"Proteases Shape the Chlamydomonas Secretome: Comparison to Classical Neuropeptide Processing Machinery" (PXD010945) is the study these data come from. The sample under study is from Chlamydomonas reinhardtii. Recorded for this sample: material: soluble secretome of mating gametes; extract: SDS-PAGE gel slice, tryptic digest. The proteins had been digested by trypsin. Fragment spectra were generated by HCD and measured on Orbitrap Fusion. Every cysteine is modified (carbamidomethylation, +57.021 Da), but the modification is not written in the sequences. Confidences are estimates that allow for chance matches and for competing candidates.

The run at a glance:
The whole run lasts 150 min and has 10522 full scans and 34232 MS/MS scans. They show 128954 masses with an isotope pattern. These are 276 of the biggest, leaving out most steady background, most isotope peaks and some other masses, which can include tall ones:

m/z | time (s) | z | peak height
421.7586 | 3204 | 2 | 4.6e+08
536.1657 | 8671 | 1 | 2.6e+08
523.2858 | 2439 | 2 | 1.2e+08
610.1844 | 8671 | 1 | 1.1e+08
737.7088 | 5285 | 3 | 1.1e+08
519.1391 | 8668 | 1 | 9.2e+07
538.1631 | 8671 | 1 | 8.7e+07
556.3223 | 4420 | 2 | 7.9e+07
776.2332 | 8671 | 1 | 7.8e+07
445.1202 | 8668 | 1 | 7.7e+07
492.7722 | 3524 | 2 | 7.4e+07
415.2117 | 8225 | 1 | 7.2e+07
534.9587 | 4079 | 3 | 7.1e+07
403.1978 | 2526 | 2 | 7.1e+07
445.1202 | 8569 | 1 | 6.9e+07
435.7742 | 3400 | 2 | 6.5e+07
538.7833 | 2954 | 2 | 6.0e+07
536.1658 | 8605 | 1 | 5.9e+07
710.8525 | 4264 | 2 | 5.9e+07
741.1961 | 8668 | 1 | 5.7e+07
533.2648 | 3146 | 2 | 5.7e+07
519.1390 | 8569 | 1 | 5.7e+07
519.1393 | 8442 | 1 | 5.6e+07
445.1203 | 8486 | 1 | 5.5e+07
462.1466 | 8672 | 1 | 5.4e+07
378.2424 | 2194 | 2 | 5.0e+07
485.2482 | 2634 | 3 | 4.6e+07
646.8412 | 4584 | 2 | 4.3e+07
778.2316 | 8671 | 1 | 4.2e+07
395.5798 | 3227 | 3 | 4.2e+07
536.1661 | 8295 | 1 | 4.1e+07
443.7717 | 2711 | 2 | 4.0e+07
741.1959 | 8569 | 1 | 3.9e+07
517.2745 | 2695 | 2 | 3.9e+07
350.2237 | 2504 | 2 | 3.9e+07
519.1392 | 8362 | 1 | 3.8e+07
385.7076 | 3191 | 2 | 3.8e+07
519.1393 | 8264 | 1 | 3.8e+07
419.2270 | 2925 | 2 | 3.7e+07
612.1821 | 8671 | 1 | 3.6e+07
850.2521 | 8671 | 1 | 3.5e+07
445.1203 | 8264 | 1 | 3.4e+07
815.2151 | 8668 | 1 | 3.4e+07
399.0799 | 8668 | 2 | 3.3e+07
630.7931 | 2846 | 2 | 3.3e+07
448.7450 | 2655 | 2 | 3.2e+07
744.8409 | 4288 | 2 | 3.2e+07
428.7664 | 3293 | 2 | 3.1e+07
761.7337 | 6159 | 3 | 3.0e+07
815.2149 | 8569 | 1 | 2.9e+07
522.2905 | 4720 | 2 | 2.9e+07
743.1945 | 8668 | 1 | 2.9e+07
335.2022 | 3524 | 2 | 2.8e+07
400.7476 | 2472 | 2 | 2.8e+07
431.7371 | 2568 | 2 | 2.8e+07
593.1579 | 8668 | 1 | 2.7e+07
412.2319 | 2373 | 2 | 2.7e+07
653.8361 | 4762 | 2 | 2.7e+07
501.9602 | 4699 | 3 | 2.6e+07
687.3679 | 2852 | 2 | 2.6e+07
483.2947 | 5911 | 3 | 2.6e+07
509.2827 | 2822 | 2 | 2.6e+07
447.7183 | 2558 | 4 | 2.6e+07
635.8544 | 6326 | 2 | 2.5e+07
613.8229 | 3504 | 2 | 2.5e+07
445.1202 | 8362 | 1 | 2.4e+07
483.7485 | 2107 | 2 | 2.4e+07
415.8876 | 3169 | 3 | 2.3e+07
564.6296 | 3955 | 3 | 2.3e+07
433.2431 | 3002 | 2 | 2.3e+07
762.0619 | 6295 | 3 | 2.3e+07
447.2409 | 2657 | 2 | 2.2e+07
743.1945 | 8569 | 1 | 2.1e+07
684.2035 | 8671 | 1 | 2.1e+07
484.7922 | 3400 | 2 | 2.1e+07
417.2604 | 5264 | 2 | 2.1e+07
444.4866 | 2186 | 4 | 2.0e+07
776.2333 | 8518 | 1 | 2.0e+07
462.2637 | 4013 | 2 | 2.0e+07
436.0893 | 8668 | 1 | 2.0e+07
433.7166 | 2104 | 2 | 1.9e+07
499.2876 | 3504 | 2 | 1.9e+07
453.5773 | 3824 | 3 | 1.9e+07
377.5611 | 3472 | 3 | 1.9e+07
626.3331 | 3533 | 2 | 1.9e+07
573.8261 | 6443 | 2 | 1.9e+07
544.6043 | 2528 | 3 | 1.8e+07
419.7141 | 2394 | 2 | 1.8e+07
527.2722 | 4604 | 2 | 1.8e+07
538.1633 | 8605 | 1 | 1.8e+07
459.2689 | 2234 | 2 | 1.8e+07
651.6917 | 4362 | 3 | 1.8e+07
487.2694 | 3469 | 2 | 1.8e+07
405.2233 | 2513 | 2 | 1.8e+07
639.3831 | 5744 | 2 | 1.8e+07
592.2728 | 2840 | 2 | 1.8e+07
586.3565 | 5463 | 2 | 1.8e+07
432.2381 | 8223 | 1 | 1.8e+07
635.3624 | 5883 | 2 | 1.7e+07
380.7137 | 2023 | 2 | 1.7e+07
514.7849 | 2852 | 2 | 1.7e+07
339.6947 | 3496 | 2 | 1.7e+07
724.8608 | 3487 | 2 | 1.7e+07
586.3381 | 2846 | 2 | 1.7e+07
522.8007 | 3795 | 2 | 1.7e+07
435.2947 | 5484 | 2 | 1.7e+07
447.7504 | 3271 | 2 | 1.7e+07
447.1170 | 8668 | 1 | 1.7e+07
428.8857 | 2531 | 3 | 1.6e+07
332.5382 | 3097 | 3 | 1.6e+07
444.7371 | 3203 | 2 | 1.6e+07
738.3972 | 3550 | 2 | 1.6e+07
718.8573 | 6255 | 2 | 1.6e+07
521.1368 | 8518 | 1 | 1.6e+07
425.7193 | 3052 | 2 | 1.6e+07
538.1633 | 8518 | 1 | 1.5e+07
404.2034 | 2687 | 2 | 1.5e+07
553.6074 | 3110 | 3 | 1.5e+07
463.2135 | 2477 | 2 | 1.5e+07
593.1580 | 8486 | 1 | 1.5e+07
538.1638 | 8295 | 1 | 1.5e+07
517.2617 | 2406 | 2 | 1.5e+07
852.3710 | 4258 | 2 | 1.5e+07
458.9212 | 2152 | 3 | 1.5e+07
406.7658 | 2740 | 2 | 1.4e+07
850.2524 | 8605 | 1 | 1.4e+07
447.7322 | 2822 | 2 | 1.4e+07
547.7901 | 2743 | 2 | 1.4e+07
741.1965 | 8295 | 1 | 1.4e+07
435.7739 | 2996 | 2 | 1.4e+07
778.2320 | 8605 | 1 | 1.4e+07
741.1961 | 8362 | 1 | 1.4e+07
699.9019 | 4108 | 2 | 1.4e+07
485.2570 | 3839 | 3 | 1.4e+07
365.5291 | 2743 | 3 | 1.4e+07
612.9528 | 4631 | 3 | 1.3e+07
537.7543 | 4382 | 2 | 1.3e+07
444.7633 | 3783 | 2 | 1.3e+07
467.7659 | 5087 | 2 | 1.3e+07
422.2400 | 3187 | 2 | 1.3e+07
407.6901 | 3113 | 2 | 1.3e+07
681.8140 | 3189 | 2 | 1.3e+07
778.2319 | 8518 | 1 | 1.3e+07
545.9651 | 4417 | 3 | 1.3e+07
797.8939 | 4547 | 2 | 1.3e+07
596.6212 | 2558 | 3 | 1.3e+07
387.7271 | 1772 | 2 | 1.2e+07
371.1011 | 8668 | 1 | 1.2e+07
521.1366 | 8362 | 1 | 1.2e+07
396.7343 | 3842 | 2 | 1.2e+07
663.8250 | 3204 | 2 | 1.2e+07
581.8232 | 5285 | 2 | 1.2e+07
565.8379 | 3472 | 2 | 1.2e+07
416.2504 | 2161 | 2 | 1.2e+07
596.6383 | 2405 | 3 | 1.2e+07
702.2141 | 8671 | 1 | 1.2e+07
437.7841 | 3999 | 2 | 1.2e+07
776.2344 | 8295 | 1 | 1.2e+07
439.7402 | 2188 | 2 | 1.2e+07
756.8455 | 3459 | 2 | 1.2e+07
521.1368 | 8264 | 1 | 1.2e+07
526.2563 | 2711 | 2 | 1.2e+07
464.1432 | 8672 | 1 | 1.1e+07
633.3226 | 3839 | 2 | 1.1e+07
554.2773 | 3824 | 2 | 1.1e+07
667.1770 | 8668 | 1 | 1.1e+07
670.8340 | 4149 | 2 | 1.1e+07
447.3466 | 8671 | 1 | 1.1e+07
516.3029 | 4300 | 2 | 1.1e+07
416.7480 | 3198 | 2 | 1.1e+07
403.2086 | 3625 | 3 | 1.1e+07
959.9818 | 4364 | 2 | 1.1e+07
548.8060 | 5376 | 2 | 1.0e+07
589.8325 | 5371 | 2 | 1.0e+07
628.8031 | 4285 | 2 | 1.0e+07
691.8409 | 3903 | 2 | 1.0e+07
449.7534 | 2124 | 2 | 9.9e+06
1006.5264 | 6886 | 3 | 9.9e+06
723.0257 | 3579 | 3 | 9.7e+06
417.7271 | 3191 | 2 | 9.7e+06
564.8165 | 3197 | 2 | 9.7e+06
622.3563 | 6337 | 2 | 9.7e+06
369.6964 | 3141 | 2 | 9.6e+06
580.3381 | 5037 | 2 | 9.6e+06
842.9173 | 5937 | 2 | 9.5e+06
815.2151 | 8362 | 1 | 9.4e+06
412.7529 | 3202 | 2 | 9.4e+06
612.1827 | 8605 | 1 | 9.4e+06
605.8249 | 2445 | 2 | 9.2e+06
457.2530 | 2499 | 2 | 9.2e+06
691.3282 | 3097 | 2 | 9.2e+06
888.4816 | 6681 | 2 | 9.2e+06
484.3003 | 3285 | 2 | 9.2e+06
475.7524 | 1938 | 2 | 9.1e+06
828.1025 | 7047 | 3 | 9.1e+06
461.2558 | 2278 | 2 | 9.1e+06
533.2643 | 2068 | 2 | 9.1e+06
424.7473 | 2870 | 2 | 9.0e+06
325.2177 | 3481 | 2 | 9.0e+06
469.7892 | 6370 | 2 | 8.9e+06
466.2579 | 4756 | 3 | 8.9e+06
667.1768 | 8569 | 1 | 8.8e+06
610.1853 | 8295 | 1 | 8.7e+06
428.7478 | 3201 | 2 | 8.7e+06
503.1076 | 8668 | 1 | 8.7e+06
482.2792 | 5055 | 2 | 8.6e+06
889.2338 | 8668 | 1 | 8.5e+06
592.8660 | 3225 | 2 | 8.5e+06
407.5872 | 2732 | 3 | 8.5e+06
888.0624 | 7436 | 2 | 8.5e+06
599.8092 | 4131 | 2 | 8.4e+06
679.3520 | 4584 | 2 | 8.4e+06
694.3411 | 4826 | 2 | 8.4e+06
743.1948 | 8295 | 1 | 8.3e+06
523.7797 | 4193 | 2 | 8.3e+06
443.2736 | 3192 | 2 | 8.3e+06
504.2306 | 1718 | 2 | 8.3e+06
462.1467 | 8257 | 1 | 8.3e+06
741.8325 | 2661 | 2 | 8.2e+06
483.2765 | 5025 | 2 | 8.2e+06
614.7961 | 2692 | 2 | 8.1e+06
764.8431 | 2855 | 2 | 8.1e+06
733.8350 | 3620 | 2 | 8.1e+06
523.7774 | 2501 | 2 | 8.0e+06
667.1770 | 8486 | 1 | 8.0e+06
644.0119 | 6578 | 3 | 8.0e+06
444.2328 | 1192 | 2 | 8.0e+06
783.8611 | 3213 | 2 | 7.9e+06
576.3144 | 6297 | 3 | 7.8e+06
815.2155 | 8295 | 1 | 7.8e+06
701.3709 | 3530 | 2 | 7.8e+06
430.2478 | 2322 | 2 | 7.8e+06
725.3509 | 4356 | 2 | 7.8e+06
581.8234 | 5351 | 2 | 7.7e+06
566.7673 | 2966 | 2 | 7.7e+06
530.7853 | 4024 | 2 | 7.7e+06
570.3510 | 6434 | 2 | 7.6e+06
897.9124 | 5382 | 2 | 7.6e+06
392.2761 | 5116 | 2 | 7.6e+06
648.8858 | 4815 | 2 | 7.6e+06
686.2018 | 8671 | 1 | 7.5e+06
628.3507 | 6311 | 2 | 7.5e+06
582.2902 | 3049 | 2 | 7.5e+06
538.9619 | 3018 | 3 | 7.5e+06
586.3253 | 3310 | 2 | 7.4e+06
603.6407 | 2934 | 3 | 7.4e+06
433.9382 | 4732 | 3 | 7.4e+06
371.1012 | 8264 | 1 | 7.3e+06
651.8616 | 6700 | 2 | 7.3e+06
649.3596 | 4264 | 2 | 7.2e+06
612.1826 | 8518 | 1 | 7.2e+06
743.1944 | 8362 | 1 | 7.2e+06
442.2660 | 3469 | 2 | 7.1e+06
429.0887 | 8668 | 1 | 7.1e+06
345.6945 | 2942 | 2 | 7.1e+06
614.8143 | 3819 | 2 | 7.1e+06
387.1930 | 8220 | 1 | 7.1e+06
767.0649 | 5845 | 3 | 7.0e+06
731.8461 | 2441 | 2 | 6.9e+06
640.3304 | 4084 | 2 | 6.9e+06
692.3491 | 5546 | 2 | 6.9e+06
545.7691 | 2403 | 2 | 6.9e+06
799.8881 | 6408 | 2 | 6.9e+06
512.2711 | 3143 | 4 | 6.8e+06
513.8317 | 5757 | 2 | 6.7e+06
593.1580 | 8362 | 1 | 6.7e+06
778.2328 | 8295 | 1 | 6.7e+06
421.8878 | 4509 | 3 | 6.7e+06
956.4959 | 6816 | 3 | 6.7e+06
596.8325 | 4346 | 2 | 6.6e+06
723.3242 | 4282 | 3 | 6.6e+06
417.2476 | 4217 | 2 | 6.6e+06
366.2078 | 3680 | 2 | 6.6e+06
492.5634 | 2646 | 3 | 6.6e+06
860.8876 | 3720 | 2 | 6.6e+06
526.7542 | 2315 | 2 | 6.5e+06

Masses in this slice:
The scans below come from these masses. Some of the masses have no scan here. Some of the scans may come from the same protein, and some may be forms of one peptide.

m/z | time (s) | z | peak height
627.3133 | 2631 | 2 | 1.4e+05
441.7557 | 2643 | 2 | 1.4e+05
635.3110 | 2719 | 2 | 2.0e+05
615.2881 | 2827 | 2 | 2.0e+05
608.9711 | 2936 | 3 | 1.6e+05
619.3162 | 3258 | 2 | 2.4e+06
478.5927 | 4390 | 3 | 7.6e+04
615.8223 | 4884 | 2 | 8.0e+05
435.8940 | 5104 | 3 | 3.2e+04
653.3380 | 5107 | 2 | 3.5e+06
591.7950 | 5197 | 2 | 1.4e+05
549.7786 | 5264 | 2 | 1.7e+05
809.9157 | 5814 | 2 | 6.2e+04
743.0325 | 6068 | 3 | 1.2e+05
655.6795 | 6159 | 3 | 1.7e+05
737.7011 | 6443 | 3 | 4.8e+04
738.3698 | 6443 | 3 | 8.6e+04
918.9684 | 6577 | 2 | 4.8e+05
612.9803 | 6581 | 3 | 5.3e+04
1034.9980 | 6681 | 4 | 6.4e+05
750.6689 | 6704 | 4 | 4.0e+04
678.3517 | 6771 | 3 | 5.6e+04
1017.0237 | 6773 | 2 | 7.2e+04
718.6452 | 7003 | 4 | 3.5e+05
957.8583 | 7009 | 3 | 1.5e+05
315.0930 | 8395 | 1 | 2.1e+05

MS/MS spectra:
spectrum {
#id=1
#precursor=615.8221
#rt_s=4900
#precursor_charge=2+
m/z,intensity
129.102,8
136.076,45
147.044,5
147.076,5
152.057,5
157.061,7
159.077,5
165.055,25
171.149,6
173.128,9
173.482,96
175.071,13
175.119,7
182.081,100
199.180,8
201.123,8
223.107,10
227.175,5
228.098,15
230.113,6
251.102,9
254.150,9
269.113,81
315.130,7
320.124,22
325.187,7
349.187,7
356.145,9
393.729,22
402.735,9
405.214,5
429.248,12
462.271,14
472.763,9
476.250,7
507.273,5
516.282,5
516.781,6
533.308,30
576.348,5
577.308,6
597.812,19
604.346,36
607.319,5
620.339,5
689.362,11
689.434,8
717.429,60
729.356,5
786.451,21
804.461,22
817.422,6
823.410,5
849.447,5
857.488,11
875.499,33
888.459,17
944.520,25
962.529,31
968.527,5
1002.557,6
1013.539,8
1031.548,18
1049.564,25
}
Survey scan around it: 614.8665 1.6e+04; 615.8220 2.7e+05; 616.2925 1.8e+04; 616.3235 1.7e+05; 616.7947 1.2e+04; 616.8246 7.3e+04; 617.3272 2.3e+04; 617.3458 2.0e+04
Ranking:
  KGYLAALSASSY, 99%
Protein: Uncharacterized protein (CHLRE_06g294950v5, A0A2K3DQI2)
Assigned peaks: 182.081 y1, 269.113 y2, 356.145 y3, 349.187 b3, 462.271 b4, 533.308 b5, 604.346 b6, 717.429 b7, 804.461 b8, 402.735 b8²⁺, 875.499 b9, 962.529 b10, 1049.564 b11, 251.102 y2-H2O, 516.282 b5-NH3, 786.451 b8-H2O, 393.729 b8-H2O²⁺, 857.488 b9-H2O, 429.248 b9-H2O²⁺, 944.520 b10-H2O, 472.763 b10-H2O²⁺, 1031.548 b11-H2O, 576.348 a6, 689.434 a7, 147.076 internal SS-CO, 157.061 internal SS-H2O, 159.077 internal SA, 173.128 internal LS-CO, 175.071 internal SS, 201.123 internal LS, 405.214 internal GYLA, 136.076 immonium Y

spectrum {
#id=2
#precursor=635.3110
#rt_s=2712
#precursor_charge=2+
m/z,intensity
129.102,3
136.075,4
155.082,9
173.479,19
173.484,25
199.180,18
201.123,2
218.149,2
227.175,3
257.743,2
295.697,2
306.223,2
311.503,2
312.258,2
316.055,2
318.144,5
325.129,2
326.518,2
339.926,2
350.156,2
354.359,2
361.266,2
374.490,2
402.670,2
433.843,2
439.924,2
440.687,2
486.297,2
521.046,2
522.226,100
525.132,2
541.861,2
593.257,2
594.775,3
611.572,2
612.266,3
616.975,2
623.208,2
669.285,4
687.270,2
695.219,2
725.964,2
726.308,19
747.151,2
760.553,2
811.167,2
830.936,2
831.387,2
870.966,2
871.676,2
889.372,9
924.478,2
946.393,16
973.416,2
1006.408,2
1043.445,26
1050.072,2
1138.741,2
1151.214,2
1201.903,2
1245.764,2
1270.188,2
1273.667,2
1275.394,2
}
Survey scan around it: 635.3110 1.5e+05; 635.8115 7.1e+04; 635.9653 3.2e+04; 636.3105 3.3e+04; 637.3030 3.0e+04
Ranking:
  IIPGYGGGM[+31.9898]SSAK, 85%
Protein: Uncharacterized protein (CHLRE_06g294950v5, A0A2K3DQI2)
Assigned peaks: 218.149 y2, 612.266 y6, 669.285 y7, 726.308 y8, 889.372 y9, 946.393 y10, 1043.445 y11, 522.226 y11²⁺, 227.175 b2, 129.102 y1-H2O, 201.123 y2-NH3, 199.180 a2, 155.082 internal PG, 318.144 internal PGY, 136.075 immonium Y

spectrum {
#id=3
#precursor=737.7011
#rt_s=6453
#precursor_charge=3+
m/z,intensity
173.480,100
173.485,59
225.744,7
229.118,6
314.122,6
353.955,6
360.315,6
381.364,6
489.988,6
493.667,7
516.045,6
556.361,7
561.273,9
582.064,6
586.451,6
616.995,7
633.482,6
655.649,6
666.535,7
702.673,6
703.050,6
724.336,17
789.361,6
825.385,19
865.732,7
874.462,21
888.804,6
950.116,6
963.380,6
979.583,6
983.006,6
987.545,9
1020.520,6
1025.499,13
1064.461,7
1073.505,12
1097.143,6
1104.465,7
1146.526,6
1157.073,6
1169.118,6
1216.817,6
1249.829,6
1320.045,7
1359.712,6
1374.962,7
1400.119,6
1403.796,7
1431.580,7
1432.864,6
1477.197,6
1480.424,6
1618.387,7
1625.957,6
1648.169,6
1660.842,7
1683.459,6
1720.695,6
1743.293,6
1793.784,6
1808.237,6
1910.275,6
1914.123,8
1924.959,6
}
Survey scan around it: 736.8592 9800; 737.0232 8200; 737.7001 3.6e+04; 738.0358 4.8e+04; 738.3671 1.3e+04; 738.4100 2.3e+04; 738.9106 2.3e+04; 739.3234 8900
Ranking:
  FGPLMNEGGAVISLTYNASNR, 90%
Protein: Uncharacterized protein (CHLRE_06g294950v5, A0A2K3DQI2)
Assigned peaks: 561.273 y5, 724.336 y6, 825.385 y7, 1025.499 y9, 789.361 b7, 1073.505 b11

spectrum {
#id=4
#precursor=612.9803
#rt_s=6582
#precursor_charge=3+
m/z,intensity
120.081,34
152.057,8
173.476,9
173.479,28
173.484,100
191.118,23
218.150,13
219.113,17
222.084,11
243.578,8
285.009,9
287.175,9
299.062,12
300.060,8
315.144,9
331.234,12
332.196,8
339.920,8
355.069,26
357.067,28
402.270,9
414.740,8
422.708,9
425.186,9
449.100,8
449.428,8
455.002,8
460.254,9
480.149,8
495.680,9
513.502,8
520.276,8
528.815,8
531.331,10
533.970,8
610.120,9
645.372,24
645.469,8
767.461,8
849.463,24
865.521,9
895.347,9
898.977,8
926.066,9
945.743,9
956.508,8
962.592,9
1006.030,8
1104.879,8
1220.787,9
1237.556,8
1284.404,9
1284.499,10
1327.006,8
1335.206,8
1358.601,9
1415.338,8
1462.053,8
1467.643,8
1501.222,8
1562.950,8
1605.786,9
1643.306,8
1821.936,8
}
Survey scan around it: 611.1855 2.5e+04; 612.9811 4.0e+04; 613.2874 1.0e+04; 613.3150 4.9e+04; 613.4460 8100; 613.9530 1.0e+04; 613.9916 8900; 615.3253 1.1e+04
Ranking:
  AFIAGVADDQGFGWAIAK, 90%
Protein: Uncharacterized protein (CHLRE_06g294950v5, A0A2K3DQI2)
Assigned peaks: 218.150 y2, 331.234 y3, 402.270 y4, 645.372 y6, 849.463 y8, 219.113 b2, 332.196 b3, 460.254 b5, 191.118 a2, 315.144 internal GWA, 120.081 immonium F

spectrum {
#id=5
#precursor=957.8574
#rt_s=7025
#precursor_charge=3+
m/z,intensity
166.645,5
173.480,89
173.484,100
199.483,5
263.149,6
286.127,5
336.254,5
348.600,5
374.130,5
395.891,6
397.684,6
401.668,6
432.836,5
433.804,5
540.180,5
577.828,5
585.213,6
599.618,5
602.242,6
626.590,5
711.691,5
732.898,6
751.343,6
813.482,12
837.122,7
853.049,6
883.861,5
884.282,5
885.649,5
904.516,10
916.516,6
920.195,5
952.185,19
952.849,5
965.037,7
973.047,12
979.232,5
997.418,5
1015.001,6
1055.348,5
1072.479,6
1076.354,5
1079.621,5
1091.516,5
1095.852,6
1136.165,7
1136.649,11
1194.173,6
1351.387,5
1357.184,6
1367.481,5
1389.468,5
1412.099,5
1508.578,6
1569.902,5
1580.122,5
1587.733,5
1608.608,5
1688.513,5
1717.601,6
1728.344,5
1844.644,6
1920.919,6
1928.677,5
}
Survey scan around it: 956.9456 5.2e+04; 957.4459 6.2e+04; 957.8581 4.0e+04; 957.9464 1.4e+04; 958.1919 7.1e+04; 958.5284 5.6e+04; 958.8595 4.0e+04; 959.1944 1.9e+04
Ranking:
  DSGNIDILVHSLANGPEVVKPLLEVSR, 60%
Protein: Uncharacterized protein (CHLRE_06g294950v5, A0A2K3DQI2), if the peptide is right
Assigned peaks: 813.482 y7, 904.516 y17²⁺, 973.047 y18²⁺, 374.130 b4, 602.242 b6, 585.213 b6-NH3, 952.185 parent-NH3³⁺

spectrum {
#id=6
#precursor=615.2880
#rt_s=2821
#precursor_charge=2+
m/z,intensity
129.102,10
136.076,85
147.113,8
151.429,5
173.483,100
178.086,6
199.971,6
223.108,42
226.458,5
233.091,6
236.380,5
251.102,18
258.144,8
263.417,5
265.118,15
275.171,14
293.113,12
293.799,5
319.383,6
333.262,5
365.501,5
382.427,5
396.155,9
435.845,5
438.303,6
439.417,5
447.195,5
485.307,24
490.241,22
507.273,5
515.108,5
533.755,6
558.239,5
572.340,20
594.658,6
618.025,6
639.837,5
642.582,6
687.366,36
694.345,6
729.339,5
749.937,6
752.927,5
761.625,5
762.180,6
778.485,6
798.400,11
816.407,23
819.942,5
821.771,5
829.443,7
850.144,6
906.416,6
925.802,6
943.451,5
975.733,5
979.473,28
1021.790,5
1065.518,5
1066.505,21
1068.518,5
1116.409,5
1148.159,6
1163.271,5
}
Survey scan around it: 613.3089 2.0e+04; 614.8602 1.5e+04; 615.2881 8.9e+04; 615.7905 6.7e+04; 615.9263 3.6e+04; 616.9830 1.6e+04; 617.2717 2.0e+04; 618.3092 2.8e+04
Ranking:
  YSYEN[+0.9840]SPIQK, 99%
Protein: Uncharacterized protein (CHLRE_06g294950v5, A0A2K3DQI2)
Assigned peaks: 147.113 y1, 275.171 y2, 485.307 y4, 572.340 y5, 687.366 y6, 816.407 y7, 979.473 y8, 490.241 y8²⁺, 1066.505 y9, 533.755 y9²⁺, 251.102 b2, 129.102 y1-H2O, 258.144 y2-NH3, 798.400 y7-H2O, 233.091 b2-H2O, 396.155 b3-H2O, 223.108 a2, 265.118 internal YE-CO, 293.113 internal YE, 136.076 immonium Y

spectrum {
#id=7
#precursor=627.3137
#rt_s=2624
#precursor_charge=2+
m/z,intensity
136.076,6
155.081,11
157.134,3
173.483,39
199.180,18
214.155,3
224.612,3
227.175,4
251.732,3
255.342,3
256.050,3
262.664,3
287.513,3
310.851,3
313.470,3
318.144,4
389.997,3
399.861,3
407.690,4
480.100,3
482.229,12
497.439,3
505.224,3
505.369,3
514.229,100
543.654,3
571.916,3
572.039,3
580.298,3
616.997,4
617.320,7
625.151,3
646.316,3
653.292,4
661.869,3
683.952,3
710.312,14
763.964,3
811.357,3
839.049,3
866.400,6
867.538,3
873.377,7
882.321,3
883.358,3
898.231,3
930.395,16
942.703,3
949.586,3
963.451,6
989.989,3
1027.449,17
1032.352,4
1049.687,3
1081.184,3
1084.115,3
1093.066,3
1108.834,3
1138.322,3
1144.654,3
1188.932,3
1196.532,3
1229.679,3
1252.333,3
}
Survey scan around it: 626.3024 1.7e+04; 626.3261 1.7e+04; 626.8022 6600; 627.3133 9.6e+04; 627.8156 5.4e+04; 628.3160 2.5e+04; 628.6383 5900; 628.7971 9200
Relative to scan 2, this peptide measures about 15.99 Da lighter. The peaks in common include scan 2's b2. Shifted by that mass: that scan's y7 to 653.292, y8 to 710.312, y9 to 873.377, y10 to 930.395, y11 to 1027.449.
Ranking:
  IIPGYGGGM[+15.9949]SSAK, 90%
Protein: Uncharacterized protein (CHLRE_06g294950v5, A0A2K3DQI2)
Assigned peaks: 653.292 y7, 710.312 y8, 873.377 y9, 930.395 y10, 1027.449 y11, 514.229 y11²⁺, 227.175 b2, 318.144 y7-H2O²⁺, 646.316 y8-CH4SO, 866.400 y10-CH4SO, 963.451 y11-CH4SO, 482.229 y11-CH4SO²⁺, 505.224 y11-H2O²⁺, 199.180 a2, 155.081 internal PG, 136.076 immonium Y

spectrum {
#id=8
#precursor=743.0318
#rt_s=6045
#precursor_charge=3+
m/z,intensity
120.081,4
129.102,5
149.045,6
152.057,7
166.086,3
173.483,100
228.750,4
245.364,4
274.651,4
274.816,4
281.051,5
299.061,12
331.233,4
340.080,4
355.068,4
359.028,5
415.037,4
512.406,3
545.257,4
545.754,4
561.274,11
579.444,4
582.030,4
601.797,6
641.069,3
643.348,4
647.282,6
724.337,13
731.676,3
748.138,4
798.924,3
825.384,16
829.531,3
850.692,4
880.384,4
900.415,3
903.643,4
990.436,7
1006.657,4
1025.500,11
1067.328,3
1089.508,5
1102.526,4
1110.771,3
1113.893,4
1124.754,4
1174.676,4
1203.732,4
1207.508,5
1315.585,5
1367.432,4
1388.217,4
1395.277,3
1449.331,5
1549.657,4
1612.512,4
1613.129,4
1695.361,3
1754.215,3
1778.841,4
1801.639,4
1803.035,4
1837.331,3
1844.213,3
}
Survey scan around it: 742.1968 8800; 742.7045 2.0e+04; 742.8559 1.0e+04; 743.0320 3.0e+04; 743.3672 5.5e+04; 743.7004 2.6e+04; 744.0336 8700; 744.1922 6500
Compared with scan 3, the neutral mass is about 15.99 Da heavier. The peaks in common include that scan's y5, y6, y7 and y9. Shifted by that mass: scan 3's b11 to 1089.508.
Ranking:
  FGPLM[+15.9949]NEGGAVISLTYNASNR, 90%
Protein: Uncharacterized protein (CHLRE_06g294950v5, A0A2K3DQI2)
Assigned peaks: 561.274 y5, 724.337 y6, 825.384 y7, 1025.500 y9, 990.436 b10, 1089.508 b11, 120.081 immonium F

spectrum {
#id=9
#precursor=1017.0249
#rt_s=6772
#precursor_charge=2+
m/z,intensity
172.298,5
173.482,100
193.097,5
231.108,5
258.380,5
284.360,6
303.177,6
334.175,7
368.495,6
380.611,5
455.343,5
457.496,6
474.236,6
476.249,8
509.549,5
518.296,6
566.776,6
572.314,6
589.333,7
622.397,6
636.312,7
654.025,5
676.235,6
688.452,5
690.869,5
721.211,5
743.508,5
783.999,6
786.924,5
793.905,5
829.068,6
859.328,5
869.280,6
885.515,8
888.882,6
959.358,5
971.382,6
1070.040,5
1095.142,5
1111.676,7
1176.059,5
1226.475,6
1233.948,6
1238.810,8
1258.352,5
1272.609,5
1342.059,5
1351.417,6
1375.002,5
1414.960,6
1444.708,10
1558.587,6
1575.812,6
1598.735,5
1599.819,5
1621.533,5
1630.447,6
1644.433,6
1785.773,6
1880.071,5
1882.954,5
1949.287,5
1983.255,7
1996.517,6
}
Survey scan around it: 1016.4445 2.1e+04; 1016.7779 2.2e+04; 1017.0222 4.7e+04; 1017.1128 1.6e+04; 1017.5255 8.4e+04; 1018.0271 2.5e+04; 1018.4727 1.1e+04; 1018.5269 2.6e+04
Ranking:
  GYLAALSASSYSLISM[+15.9949]VQR, 90%
Protein: Uncharacterized protein (CHLRE_06g294950v5, A0A2K3DQI2)
Assigned peaks: 303.177 y2, 636.312 y5, 1444.708 y13, 334.175 b3, 476.249 b5, 589.333 b6, 572.314 y5-CH4SO, 885.515 y8-CH4SO, 193.097 a2

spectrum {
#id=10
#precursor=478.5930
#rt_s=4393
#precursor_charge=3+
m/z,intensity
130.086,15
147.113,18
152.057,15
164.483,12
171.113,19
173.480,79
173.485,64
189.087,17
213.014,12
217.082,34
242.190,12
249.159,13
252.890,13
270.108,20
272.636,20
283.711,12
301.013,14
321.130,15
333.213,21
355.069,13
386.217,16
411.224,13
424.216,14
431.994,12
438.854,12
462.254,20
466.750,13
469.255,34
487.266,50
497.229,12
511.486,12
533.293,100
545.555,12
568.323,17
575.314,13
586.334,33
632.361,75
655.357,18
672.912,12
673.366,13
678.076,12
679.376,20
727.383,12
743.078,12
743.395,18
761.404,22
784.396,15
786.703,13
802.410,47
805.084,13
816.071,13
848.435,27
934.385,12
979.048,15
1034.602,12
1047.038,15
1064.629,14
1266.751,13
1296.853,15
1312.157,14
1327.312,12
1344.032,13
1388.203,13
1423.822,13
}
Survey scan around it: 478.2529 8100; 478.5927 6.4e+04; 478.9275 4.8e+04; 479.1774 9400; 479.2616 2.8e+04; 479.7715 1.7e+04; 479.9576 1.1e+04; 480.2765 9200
Ranking:
  KAWTVSEVAESVK, 99%
Protein: Uncharacterized protein (CHLRE_06g294950v5, A0A2K3DQI2)
Assigned peaks: 147.113 y1, 333.213 y3, 462.254 y4, 533.293 y5, 632.361 y6, 761.404 y7, 848.435 y8, 386.217 b3, 487.266 b4, 586.334 b5, 673.366 b6, 802.410 b7, 130.086 y1-NH3, 743.395 y7-H2O, 469.255 b4-H2O, 568.323 b5-H2O, 655.357 b6-H2O, 784.396 b7-H2O, 171.113 internal VA, 189.087 internal SE-CO, 217.082 internal SE

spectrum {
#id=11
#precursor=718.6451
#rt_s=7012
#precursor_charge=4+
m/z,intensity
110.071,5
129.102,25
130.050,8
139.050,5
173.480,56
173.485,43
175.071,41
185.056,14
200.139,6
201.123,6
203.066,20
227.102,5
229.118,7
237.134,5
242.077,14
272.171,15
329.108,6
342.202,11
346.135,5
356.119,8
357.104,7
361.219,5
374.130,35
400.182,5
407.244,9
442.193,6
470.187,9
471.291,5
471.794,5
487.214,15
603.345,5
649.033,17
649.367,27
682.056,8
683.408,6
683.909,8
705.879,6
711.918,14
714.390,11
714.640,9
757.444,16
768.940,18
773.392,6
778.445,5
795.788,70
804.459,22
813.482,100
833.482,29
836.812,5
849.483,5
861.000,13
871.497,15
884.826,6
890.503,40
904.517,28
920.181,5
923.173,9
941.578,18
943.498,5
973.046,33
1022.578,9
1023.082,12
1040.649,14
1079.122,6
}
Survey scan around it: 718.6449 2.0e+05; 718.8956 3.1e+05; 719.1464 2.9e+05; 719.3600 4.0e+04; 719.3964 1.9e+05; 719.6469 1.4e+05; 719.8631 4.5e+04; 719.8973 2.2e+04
Ranking:
  DSGNIDILVHSLANGPEVVKPLLEVSR, 99%
Protein: Uncharacterized protein (CHLRE_06g294950v5, A0A2K3DQI2)
Assigned peaks: 361.219 y3, 603.345 y5, 813.482 y7, 407.244 y7²⁺, 941.578 y8, 471.291 y8²⁺, 1040.649 y9, 683.408 y12²⁺, 711.918 y13²⁺, 768.940 y14²⁺, 804.459 y15²⁺, 861.000 y16²⁺, 904.517 y17²⁺, 973.046 y18²⁺, 649.033 y18³⁺, 1022.578 y19²⁺, 682.056 y19³⁺, 1079.122 y20²⁺, 757.444 y21³⁺, 795.788 y22³⁺, 833.482 y23³⁺, 871.497 y24³⁺, 890.503 y25³⁺, 203.066 b2, 374.130 b4, 487.214 b5, 185.056 b2-H2O, 242.077 b3-H2O, 356.119 b4-H2O, 357.104 b4-NH3, 470.187 b5-NH3, 175.071 a2, 346.135 a4, 714.390 parent-NH3⁴⁺, 201.123 internal SL, 227.102 internal PE, 229.118 internal ID, 237.134 internal VH, 342.202 internal IDI, 400.182 internal GNID, 110.071 immonium H, 471.794 y8²⁺ M+1, 649.367 y18³⁺ M+1, 683.909 y12²⁺ M+1, 714.640 parent-NH3⁴⁺ M+1, 1023.082 y19²⁺ M+1

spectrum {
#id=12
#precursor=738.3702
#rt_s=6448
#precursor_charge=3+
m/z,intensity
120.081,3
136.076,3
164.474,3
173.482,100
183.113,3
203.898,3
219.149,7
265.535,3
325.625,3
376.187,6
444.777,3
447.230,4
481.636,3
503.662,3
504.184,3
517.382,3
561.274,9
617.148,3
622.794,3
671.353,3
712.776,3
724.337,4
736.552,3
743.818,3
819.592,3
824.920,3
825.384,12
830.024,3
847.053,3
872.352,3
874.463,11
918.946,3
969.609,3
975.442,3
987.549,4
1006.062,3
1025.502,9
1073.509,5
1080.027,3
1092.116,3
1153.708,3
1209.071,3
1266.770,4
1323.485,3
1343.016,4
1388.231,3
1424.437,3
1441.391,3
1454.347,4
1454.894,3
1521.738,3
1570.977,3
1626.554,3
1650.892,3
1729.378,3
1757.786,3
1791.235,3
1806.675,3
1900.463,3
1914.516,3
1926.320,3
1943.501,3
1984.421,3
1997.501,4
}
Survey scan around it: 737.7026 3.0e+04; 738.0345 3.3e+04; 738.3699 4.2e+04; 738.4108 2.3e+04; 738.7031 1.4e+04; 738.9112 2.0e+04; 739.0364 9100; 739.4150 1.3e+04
Ranking:
  FGPLMNEGGAVISLTYNASNR as its M+2 isotope, 90%
Protein: Uncharacterized protein (CHLRE_06g294950v5, A0A2K3DQI2)
Assigned peaks: 447.230 y4, 561.274 y5, 724.337 y6, 825.384 y7, 1025.502 y9, 1073.509 b11, 120.081 immonium F, 136.076 immonium Y

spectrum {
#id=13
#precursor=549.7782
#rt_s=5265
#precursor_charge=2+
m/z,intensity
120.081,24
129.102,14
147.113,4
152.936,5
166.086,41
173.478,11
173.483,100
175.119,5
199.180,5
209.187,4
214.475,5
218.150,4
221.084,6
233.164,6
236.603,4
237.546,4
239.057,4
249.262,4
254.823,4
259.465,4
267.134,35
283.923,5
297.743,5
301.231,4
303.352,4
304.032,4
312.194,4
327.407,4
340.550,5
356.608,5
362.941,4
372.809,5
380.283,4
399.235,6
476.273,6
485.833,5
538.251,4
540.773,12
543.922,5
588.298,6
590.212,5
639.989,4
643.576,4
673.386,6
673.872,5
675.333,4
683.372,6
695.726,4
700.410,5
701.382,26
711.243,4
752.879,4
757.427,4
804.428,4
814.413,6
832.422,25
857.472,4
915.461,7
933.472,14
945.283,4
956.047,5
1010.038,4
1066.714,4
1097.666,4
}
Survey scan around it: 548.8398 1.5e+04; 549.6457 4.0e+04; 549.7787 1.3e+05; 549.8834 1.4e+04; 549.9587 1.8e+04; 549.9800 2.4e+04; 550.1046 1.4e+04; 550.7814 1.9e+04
Ranking:
  KLSDGSLMTF, 80%
Protein: Uncharacterized protein (CHLRE_06g294950v5, A0A2K3DQI2), if the peptide is right
Assigned peaks: 166.086 y1, 267.134 y2, 588.298 b6, 701.382 b7, 832.422 b8, 933.472 b9, 312.194 b3-NH3, 683.372 b7-H2O, 814.413 b8-H2O, 915.461 b9-H2O, 673.386 a7, 804.428 a8, 540.773 parent-H2O²⁺, 120.081 immonium F

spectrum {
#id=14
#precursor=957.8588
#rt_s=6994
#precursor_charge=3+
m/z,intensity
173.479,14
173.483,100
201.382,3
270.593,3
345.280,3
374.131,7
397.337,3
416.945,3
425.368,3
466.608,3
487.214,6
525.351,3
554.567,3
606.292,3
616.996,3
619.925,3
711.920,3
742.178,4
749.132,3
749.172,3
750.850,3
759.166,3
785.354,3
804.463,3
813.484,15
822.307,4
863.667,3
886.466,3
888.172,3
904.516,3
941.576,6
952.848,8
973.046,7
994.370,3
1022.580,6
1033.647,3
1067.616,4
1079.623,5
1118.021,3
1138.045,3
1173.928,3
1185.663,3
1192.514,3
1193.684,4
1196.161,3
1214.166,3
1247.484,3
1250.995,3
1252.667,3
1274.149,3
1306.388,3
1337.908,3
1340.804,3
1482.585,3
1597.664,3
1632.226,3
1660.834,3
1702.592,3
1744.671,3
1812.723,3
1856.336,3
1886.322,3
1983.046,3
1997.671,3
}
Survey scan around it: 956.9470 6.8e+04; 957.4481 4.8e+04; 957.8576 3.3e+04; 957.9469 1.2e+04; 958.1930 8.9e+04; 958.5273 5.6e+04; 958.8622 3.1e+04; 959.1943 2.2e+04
The same neutral mass as scan 11, at another charge and at about the same time. Shared peaks include that scan's b5, y7, y8, y13²⁺, y15²⁺, y17²⁺, y18²⁺ and y19²⁺.
Ranking:
  DSGNIDILVHSLANGPEVVKPLLEVSR, 90%
Protein: Uncharacterized protein (CHLRE_06g294950v5, A0A2K3DQI2)
Assigned peaks: 813.484 y7, 941.576 y8, 711.920 y13²⁺, 804.463 y15²⁺, 904.516 y17²⁺, 973.046 y18²⁺, 1022.580 y19²⁺, 374.131 b4, 487.214 b5

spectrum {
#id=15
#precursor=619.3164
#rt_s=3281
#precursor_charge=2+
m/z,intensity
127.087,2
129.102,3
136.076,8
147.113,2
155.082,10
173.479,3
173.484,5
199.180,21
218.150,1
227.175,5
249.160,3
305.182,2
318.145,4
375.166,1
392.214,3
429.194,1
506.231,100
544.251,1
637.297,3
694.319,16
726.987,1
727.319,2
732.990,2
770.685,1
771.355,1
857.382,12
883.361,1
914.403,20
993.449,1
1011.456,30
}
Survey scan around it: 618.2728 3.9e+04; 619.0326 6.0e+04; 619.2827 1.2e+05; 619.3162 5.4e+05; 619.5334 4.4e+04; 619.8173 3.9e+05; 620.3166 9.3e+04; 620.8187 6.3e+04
Compared with scan 7, this peptide measures about 15.99 Da lighter. Recurring here: scan 7's b2. Moved by the same mass: scan 7's y7 to 637.297, y8 to 694.319, y9 to 857.382, y10 to 914.403, y11 to 1011.456.
Ranking:
  IIPGYGGGMSSAK, 99%
Protein: Uncharacterized protein (CHLRE_06g294950v5, A0A2K3DQI2)
Assigned peaks: 147.113 y1, 218.150 y2, 305.182 y3, 392.214 y4, 637.297 y7, 694.319 y8, 857.382 y9, 429.194 y9²⁺, 914.403 y10, 1011.456 y11, 506.231 y11²⁺, 227.175 b2, 129.102 y1-H2O, 993.449 y11-H2O, 199.180 a2, 127.087 internal PG-CO, 155.082 internal PG, 318.145 internal PGY, 375.166 internal PGYG, 136.076 immonium Y

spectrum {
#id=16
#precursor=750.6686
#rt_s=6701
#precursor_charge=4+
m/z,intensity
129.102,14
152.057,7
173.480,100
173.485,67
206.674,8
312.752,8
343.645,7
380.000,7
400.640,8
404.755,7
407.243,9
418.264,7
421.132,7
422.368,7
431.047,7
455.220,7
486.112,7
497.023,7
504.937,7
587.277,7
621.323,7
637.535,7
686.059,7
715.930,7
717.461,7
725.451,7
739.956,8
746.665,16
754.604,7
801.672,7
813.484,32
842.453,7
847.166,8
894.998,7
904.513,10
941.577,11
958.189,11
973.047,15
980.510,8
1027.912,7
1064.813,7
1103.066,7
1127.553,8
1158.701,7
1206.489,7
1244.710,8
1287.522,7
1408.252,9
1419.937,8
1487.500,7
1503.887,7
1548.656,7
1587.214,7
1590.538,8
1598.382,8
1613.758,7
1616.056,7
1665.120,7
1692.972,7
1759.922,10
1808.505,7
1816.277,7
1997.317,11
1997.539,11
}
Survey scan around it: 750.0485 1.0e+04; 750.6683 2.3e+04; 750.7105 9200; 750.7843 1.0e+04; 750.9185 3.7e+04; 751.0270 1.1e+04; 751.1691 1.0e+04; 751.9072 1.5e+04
Against scan 14, the neutral mass is about 128.09 Da heavier. Recurring here: that scan's y7, y8, y17²⁺ and y18²⁺.
Ranking:
  KDSGNIDILVHSLANGPEVVKPLLEVSR, 60%
Protein: Uncharacterized protein (CHLRE_06g294950v5, A0A2K3DQI2), if the peptide is right
Assigned peaks: 813.484 y7, 407.243 y7²⁺, 941.577 y8, 904.513 y17²⁺, 973.047 y18²⁺, 980.510 b19²⁺

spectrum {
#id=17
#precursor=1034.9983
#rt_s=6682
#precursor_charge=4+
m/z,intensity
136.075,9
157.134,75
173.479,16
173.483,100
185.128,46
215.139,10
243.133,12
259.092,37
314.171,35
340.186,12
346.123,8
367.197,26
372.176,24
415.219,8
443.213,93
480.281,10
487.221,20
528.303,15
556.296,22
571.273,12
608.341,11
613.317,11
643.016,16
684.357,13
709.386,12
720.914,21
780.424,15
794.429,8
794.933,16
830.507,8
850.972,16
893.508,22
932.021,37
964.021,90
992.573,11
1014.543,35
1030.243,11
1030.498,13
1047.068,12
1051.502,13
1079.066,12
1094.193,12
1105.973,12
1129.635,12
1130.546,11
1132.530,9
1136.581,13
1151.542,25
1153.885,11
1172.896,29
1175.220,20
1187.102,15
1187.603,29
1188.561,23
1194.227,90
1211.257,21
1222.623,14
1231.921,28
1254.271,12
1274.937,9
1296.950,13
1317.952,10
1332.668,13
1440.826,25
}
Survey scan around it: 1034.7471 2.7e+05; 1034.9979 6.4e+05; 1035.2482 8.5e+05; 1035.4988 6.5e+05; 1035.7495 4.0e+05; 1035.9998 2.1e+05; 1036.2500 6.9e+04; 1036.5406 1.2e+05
Ranking: unassigned
Several fragments fit a peptide of similar m/z: ALEEIGAGDQGHM[+15.9949]FGYATDETPELM[+15.9949]PLTHVLATQLGYK (4+, m/z 1034.75): 185.128 b2, 314.171 b3, 367.197 y3, 443.213 b4, 480.281 y4, 556.296 b5, 608.341 y5, 613.317 b6, 684.357 b7, 709.386 y6, 780.424 y7, 893.508 y8, 992.573 y9, 1129.635 y10, 1440.826 y13

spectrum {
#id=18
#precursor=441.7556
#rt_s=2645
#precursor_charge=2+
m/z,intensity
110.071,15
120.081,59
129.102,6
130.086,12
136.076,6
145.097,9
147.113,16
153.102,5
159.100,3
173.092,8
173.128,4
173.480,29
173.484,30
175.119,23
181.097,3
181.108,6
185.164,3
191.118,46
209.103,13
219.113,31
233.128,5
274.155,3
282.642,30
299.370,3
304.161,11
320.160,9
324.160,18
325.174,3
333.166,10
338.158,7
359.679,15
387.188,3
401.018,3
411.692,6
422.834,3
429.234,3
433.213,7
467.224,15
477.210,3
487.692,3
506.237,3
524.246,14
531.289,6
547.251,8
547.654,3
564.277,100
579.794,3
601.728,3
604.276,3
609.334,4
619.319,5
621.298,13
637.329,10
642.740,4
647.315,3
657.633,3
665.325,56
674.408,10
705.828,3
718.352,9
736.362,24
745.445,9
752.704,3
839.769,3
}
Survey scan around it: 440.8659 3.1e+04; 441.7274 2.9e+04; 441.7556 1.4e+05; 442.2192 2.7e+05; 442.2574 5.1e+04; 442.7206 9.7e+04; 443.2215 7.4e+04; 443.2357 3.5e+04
Ranking:
  HASLDLVK, 90%
Protein: SET domain-containing protein (CHLRE_09g393728v5, A0A2K3DEE8)
Assigned peaks: 147.113 y1, 674.408 y6, 745.445 y7, 209.103 b2, 524.246 b5, 637.329 b6, 129.102 y1-H2O, 130.086 y1-NH3, 506.237 b5-H2O, 619.319 b6-H2O, 181.108 a2, 609.334 a6, 110.071 immonium H
Another precursor seems to contribute: FATPYER (2+, m/z 442.22): 175.119 y1, 219.113 b2, 304.161 y2, 320.160 b3, 467.224 y3, 564.277 y4, 665.325 y5, 736.362 y6

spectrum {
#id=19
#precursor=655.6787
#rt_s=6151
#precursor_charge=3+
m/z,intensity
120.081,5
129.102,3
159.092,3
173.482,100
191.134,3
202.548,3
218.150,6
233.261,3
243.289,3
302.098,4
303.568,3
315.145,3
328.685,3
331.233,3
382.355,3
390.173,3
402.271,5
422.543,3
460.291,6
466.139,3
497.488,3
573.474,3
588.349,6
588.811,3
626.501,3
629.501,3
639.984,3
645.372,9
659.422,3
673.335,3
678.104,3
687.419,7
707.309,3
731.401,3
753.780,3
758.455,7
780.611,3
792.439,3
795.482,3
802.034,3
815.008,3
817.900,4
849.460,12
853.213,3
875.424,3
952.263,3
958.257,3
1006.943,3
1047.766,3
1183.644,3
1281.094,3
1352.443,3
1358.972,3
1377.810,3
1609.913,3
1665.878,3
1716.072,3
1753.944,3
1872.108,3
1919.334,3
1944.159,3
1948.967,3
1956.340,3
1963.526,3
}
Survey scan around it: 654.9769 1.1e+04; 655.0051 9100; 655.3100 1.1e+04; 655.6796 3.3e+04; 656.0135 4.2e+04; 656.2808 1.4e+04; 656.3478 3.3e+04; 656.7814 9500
Relative to scan 4, the neutral mass is about 128.10 Da heavier. Shared peaks include scan 4's y2, y3, y4, y6 and y8. Moved by the same mass: that scan's b3 to 460.291 (b4 here), b5 to 588.349 (b6 here).
Ranking:
  KAFIAGVADDQGFGWAIAK, 99%
Protein: Uncharacterized protein (CHLRE_06g294950v5, A0A2K3DQI2)
Assigned peaks: 218.150 y2, 331.233 y3, 402.271 y4, 645.372 y6, 792.439 y7, 849.460 y8, 460.291 b4, 588.349 b6, 687.419 b7, 758.455 b8, 817.900 b16²⁺, 129.102 y1-H2O, 659.422 a7, 302.098 internal ADD, 315.145 internal GWA, 120.081 immonium F, 159.092 immonium W

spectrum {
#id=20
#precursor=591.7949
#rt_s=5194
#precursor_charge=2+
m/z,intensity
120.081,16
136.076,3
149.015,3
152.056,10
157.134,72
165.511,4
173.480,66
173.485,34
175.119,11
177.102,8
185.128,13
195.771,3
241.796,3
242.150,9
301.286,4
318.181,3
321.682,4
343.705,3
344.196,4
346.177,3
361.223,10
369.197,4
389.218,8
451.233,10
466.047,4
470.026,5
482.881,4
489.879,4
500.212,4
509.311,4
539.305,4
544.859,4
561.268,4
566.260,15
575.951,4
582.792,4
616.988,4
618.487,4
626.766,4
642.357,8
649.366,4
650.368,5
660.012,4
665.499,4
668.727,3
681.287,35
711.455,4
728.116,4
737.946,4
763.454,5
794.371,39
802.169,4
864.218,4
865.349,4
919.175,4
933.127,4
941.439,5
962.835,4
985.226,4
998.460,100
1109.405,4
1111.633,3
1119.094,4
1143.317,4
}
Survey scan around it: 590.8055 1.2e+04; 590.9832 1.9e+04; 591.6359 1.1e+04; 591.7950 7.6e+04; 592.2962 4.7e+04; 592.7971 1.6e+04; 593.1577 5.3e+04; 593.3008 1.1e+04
Ranking:
  AIGFIDDM[+31.9898]IR, 90%
Protein: Uncharacterized protein (CHLRE_06g294950v5, A0A2K3DQI2)
Assigned peaks: 175.119 y1, 451.233 y3, 566.260 y4, 681.287 y5, 794.371 y6, 941.439 y7, 998.460 y8, 185.128 b2, 242.150 b3, 389.218 b4, 157.134 a2, 361.223 a4, 582.792 parent-H2O²⁺, 318.181 internal IGF, 120.081 immonium F

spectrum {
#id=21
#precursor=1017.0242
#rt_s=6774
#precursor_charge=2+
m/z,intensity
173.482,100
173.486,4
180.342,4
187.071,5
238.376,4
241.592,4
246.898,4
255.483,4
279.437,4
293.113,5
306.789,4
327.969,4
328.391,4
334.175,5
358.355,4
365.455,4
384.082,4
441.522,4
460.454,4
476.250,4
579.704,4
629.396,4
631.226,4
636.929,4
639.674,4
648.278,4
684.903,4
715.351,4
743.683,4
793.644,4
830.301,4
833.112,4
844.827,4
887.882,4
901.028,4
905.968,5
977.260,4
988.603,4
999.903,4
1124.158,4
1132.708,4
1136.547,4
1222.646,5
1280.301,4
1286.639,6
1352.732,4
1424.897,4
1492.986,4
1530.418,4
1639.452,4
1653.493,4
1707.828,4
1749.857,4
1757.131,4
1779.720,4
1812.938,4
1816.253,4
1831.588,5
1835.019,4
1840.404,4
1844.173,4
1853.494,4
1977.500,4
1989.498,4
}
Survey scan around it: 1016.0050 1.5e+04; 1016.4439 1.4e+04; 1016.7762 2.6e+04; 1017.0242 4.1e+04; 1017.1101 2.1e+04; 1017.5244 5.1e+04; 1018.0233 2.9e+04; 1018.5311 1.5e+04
Ranking:
  GYLAALSASSYSLISM[+15.9949]VQR, 60%
Protein: Uncharacterized protein (CHLRE_06g294950v5, A0A2K3DQI2), if the peptide is right
Assigned peaks: 1286.639 y11, 1812.938 y17, 334.175 b3, 476.250 b5, 1222.646 y11-CH4SO

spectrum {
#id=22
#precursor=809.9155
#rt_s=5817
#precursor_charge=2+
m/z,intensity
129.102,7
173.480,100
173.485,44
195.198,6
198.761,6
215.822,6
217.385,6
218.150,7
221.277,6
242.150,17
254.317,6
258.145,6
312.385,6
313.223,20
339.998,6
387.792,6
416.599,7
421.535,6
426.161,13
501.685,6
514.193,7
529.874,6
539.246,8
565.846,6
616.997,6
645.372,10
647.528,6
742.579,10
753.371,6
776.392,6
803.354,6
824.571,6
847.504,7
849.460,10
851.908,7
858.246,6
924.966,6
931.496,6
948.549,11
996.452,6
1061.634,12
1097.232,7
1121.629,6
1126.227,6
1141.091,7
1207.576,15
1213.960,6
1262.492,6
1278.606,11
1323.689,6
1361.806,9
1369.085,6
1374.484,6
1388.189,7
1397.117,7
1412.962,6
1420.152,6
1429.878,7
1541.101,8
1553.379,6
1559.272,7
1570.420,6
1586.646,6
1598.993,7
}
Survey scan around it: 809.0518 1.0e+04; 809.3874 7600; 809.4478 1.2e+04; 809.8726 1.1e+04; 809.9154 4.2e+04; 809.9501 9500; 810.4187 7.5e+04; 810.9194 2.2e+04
Compared with scan 4, the neutral mass is about 218.10 Da lighter. The peaks in common include scan 4's y2, y6 and y8. Shifted by that mass: that scan's b5 to 242.150 (b3 here).
Ranking:
  IAGVADDQGFGWAIAK, 90%
Protein: Uncharacterized protein (CHLRE_06g294950v5, A0A2K3DQI2)
Assigned peaks: 218.150 y2, 645.372 y6, 849.460 y8, 1207.576 y11, 1278.606 y12, 753.371 y15²⁺, 242.150 b3, 129.102 y1-H2O, 313.223 y3-H2O

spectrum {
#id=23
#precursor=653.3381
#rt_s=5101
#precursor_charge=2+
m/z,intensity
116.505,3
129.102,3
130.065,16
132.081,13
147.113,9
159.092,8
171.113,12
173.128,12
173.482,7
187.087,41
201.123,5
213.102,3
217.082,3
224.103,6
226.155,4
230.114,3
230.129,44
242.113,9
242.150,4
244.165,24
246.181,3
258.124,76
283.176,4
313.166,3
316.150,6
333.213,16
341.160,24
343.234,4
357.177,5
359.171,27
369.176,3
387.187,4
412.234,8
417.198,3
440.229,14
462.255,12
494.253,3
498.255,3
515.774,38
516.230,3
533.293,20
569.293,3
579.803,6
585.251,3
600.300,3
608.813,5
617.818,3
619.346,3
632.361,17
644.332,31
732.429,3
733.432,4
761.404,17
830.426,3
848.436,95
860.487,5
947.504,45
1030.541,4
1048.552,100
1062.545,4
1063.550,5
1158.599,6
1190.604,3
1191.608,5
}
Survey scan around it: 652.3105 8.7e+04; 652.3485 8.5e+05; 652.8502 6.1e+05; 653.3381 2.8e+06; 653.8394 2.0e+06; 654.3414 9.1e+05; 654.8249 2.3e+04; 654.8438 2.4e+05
Relative to scan 10, this peptide measures about 128.10 Da lighter. Recurring here: scan 10's y1, y3, y4, y5, y6, y7 and y8. Moved by the same mass: scan 10's b3 to 258.124 (b2 here), b4 to 359.171 (b3 here).
Ranking:
  AWTVSEVAESVK, 99%
Protein: Uncharacterized protein (CHLRE_06g294950v5, A0A2K3DQI2)
Assigned peaks: 147.113 y1, 246.181 y2, 333.213 y3, 462.255 y4, 533.293 y5, 632.361 y6, 761.404 y7, 848.436 y8, 947.504 y9, 1048.552 y10, 617.818 y11²⁺, 258.124 b2, 359.171 b3, 129.102 y1-H2O, 830.426 y8-H2O, 1030.541 y10-H2O, 515.774 y10-H2O²⁺, 608.813 y11-H2O²⁺, 341.160 b3-H2O, 440.229 b4-H2O, 230.129 a2, 644.332 parent-H2O²⁺, 173.128 internal TV-CO, 201.123 internal TV, 217.082 internal SE, 316.150 internal VSE, 387.187 internal SEVA, 417.198 internal TVSE, 159.092 immonium W
Another precursor seems to contribute: LGADSGALEFVPK (2+, m/z 652.35): 171.113 b2, 242.150 b3, 244.165 y2, 343.234 y3, 357.177 b4, 619.346 y5, 732.429 y6, 860.487 y8, 1062.545 y10, 1190.604 y12

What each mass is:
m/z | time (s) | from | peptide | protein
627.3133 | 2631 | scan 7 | IIPGYGGGM[+15.9949]SSAK | Uncharacterized protein (A0A2K3DQI2)
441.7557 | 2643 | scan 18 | HASLDLVK | SET domain-containing protein (A0A2K3DEE8)
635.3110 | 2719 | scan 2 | IIPGYGGGM[+31.9898]SSAK | Uncharacterized protein (A0A2K3DQI2)
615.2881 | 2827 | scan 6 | YSYEN[+0.9840]SPIQK | Uncharacterized protein (A0A2K3DQI2)
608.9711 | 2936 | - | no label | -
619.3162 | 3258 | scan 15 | IIPGYGGGMSSAK | Uncharacterized protein (A0A2K3DQI2)
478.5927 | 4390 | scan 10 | KAWTVSEVAESVK | Uncharacterized protein (A0A2K3DQI2)
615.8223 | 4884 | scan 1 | KGYLAALSASSY | Uncharacterized protein (A0A2K3DQI2)
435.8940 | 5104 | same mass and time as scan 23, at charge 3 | AWTVSEVAESVK | Uncharacterized protein (A0A2K3DQI2)
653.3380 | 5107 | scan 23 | AWTVSEVAESVK | Uncharacterized protein (A0A2K3DQI2)
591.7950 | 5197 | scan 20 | AIGFIDDM[+31.9898]IR | Uncharacterized protein (A0A2K3DQI2)
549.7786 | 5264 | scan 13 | KLSDGSLMTF (uncertain) | Uncharacterized protein (A0A2K3DQI2), if the peptide is right
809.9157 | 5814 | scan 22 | IAGVADDQGFGWAIAK | Uncharacterized protein (A0A2K3DQI2)
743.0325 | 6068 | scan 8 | FGPLM[+15.9949]NEGGAVISLTYNASNR | Uncharacterized protein (A0A2K3DQI2)
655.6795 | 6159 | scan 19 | KAFIAGVADDQGFGWAIAK | Uncharacterized protein (A0A2K3DQI2)
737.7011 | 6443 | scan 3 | FGPLMNEGGAVISLTYNASNR | Uncharacterized protein (A0A2K3DQI2)
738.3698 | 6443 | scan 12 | FGPLMNEGGAVISLTYNASNR as its M+2 isotope | Uncharacterized protein (A0A2K3DQI2)
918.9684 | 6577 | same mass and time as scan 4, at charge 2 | AFIAGVADDQGFGWAIAK | Uncharacterized protein (A0A2K3DQI2)
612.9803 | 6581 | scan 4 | AFIAGVADDQGFGWAIAK | Uncharacterized protein (A0A2K3DQI2)
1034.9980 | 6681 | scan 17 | no label | -
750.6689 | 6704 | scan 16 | KDSGNIDILVHSLANGPEVVKPLLEVSR (uncertain) | Uncharacterized protein (A0A2K3DQI2), if the peptide is right
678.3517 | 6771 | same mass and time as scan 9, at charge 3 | GYLAALSASSYSLISM[+15.9949]VQR | Uncharacterized protein (A0A2K3DQI2)
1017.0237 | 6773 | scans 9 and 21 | GYLAALSASSYSLISM[+15.9949]VQR | Uncharacterized protein (A0A2K3DQI2)
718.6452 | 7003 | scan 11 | DSGNIDILVHSLANGPEVVKPLLEVSR | Uncharacterized protein (A0A2K3DQI2)
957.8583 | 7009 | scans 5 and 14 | DSGNIDILVHSLANGPEVVKPLLEVSR | Uncharacterized protein (A0A2K3DQI2)
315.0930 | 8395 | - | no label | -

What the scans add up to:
- Scans 1, 2, 3, 4, 6, 7, 8, 9, 10, 11, 12, 14, 15, 19, 20, 22 and 23: 12 peptides of Uncharacterized protein (CHLRE_06g294950v5, A0A2K3DQI2). These scans cover residues 84-102, 176-188, 190-270 and 307-326 of its 374 residues. Scans 5, 13, 16 and 21 may belong here too.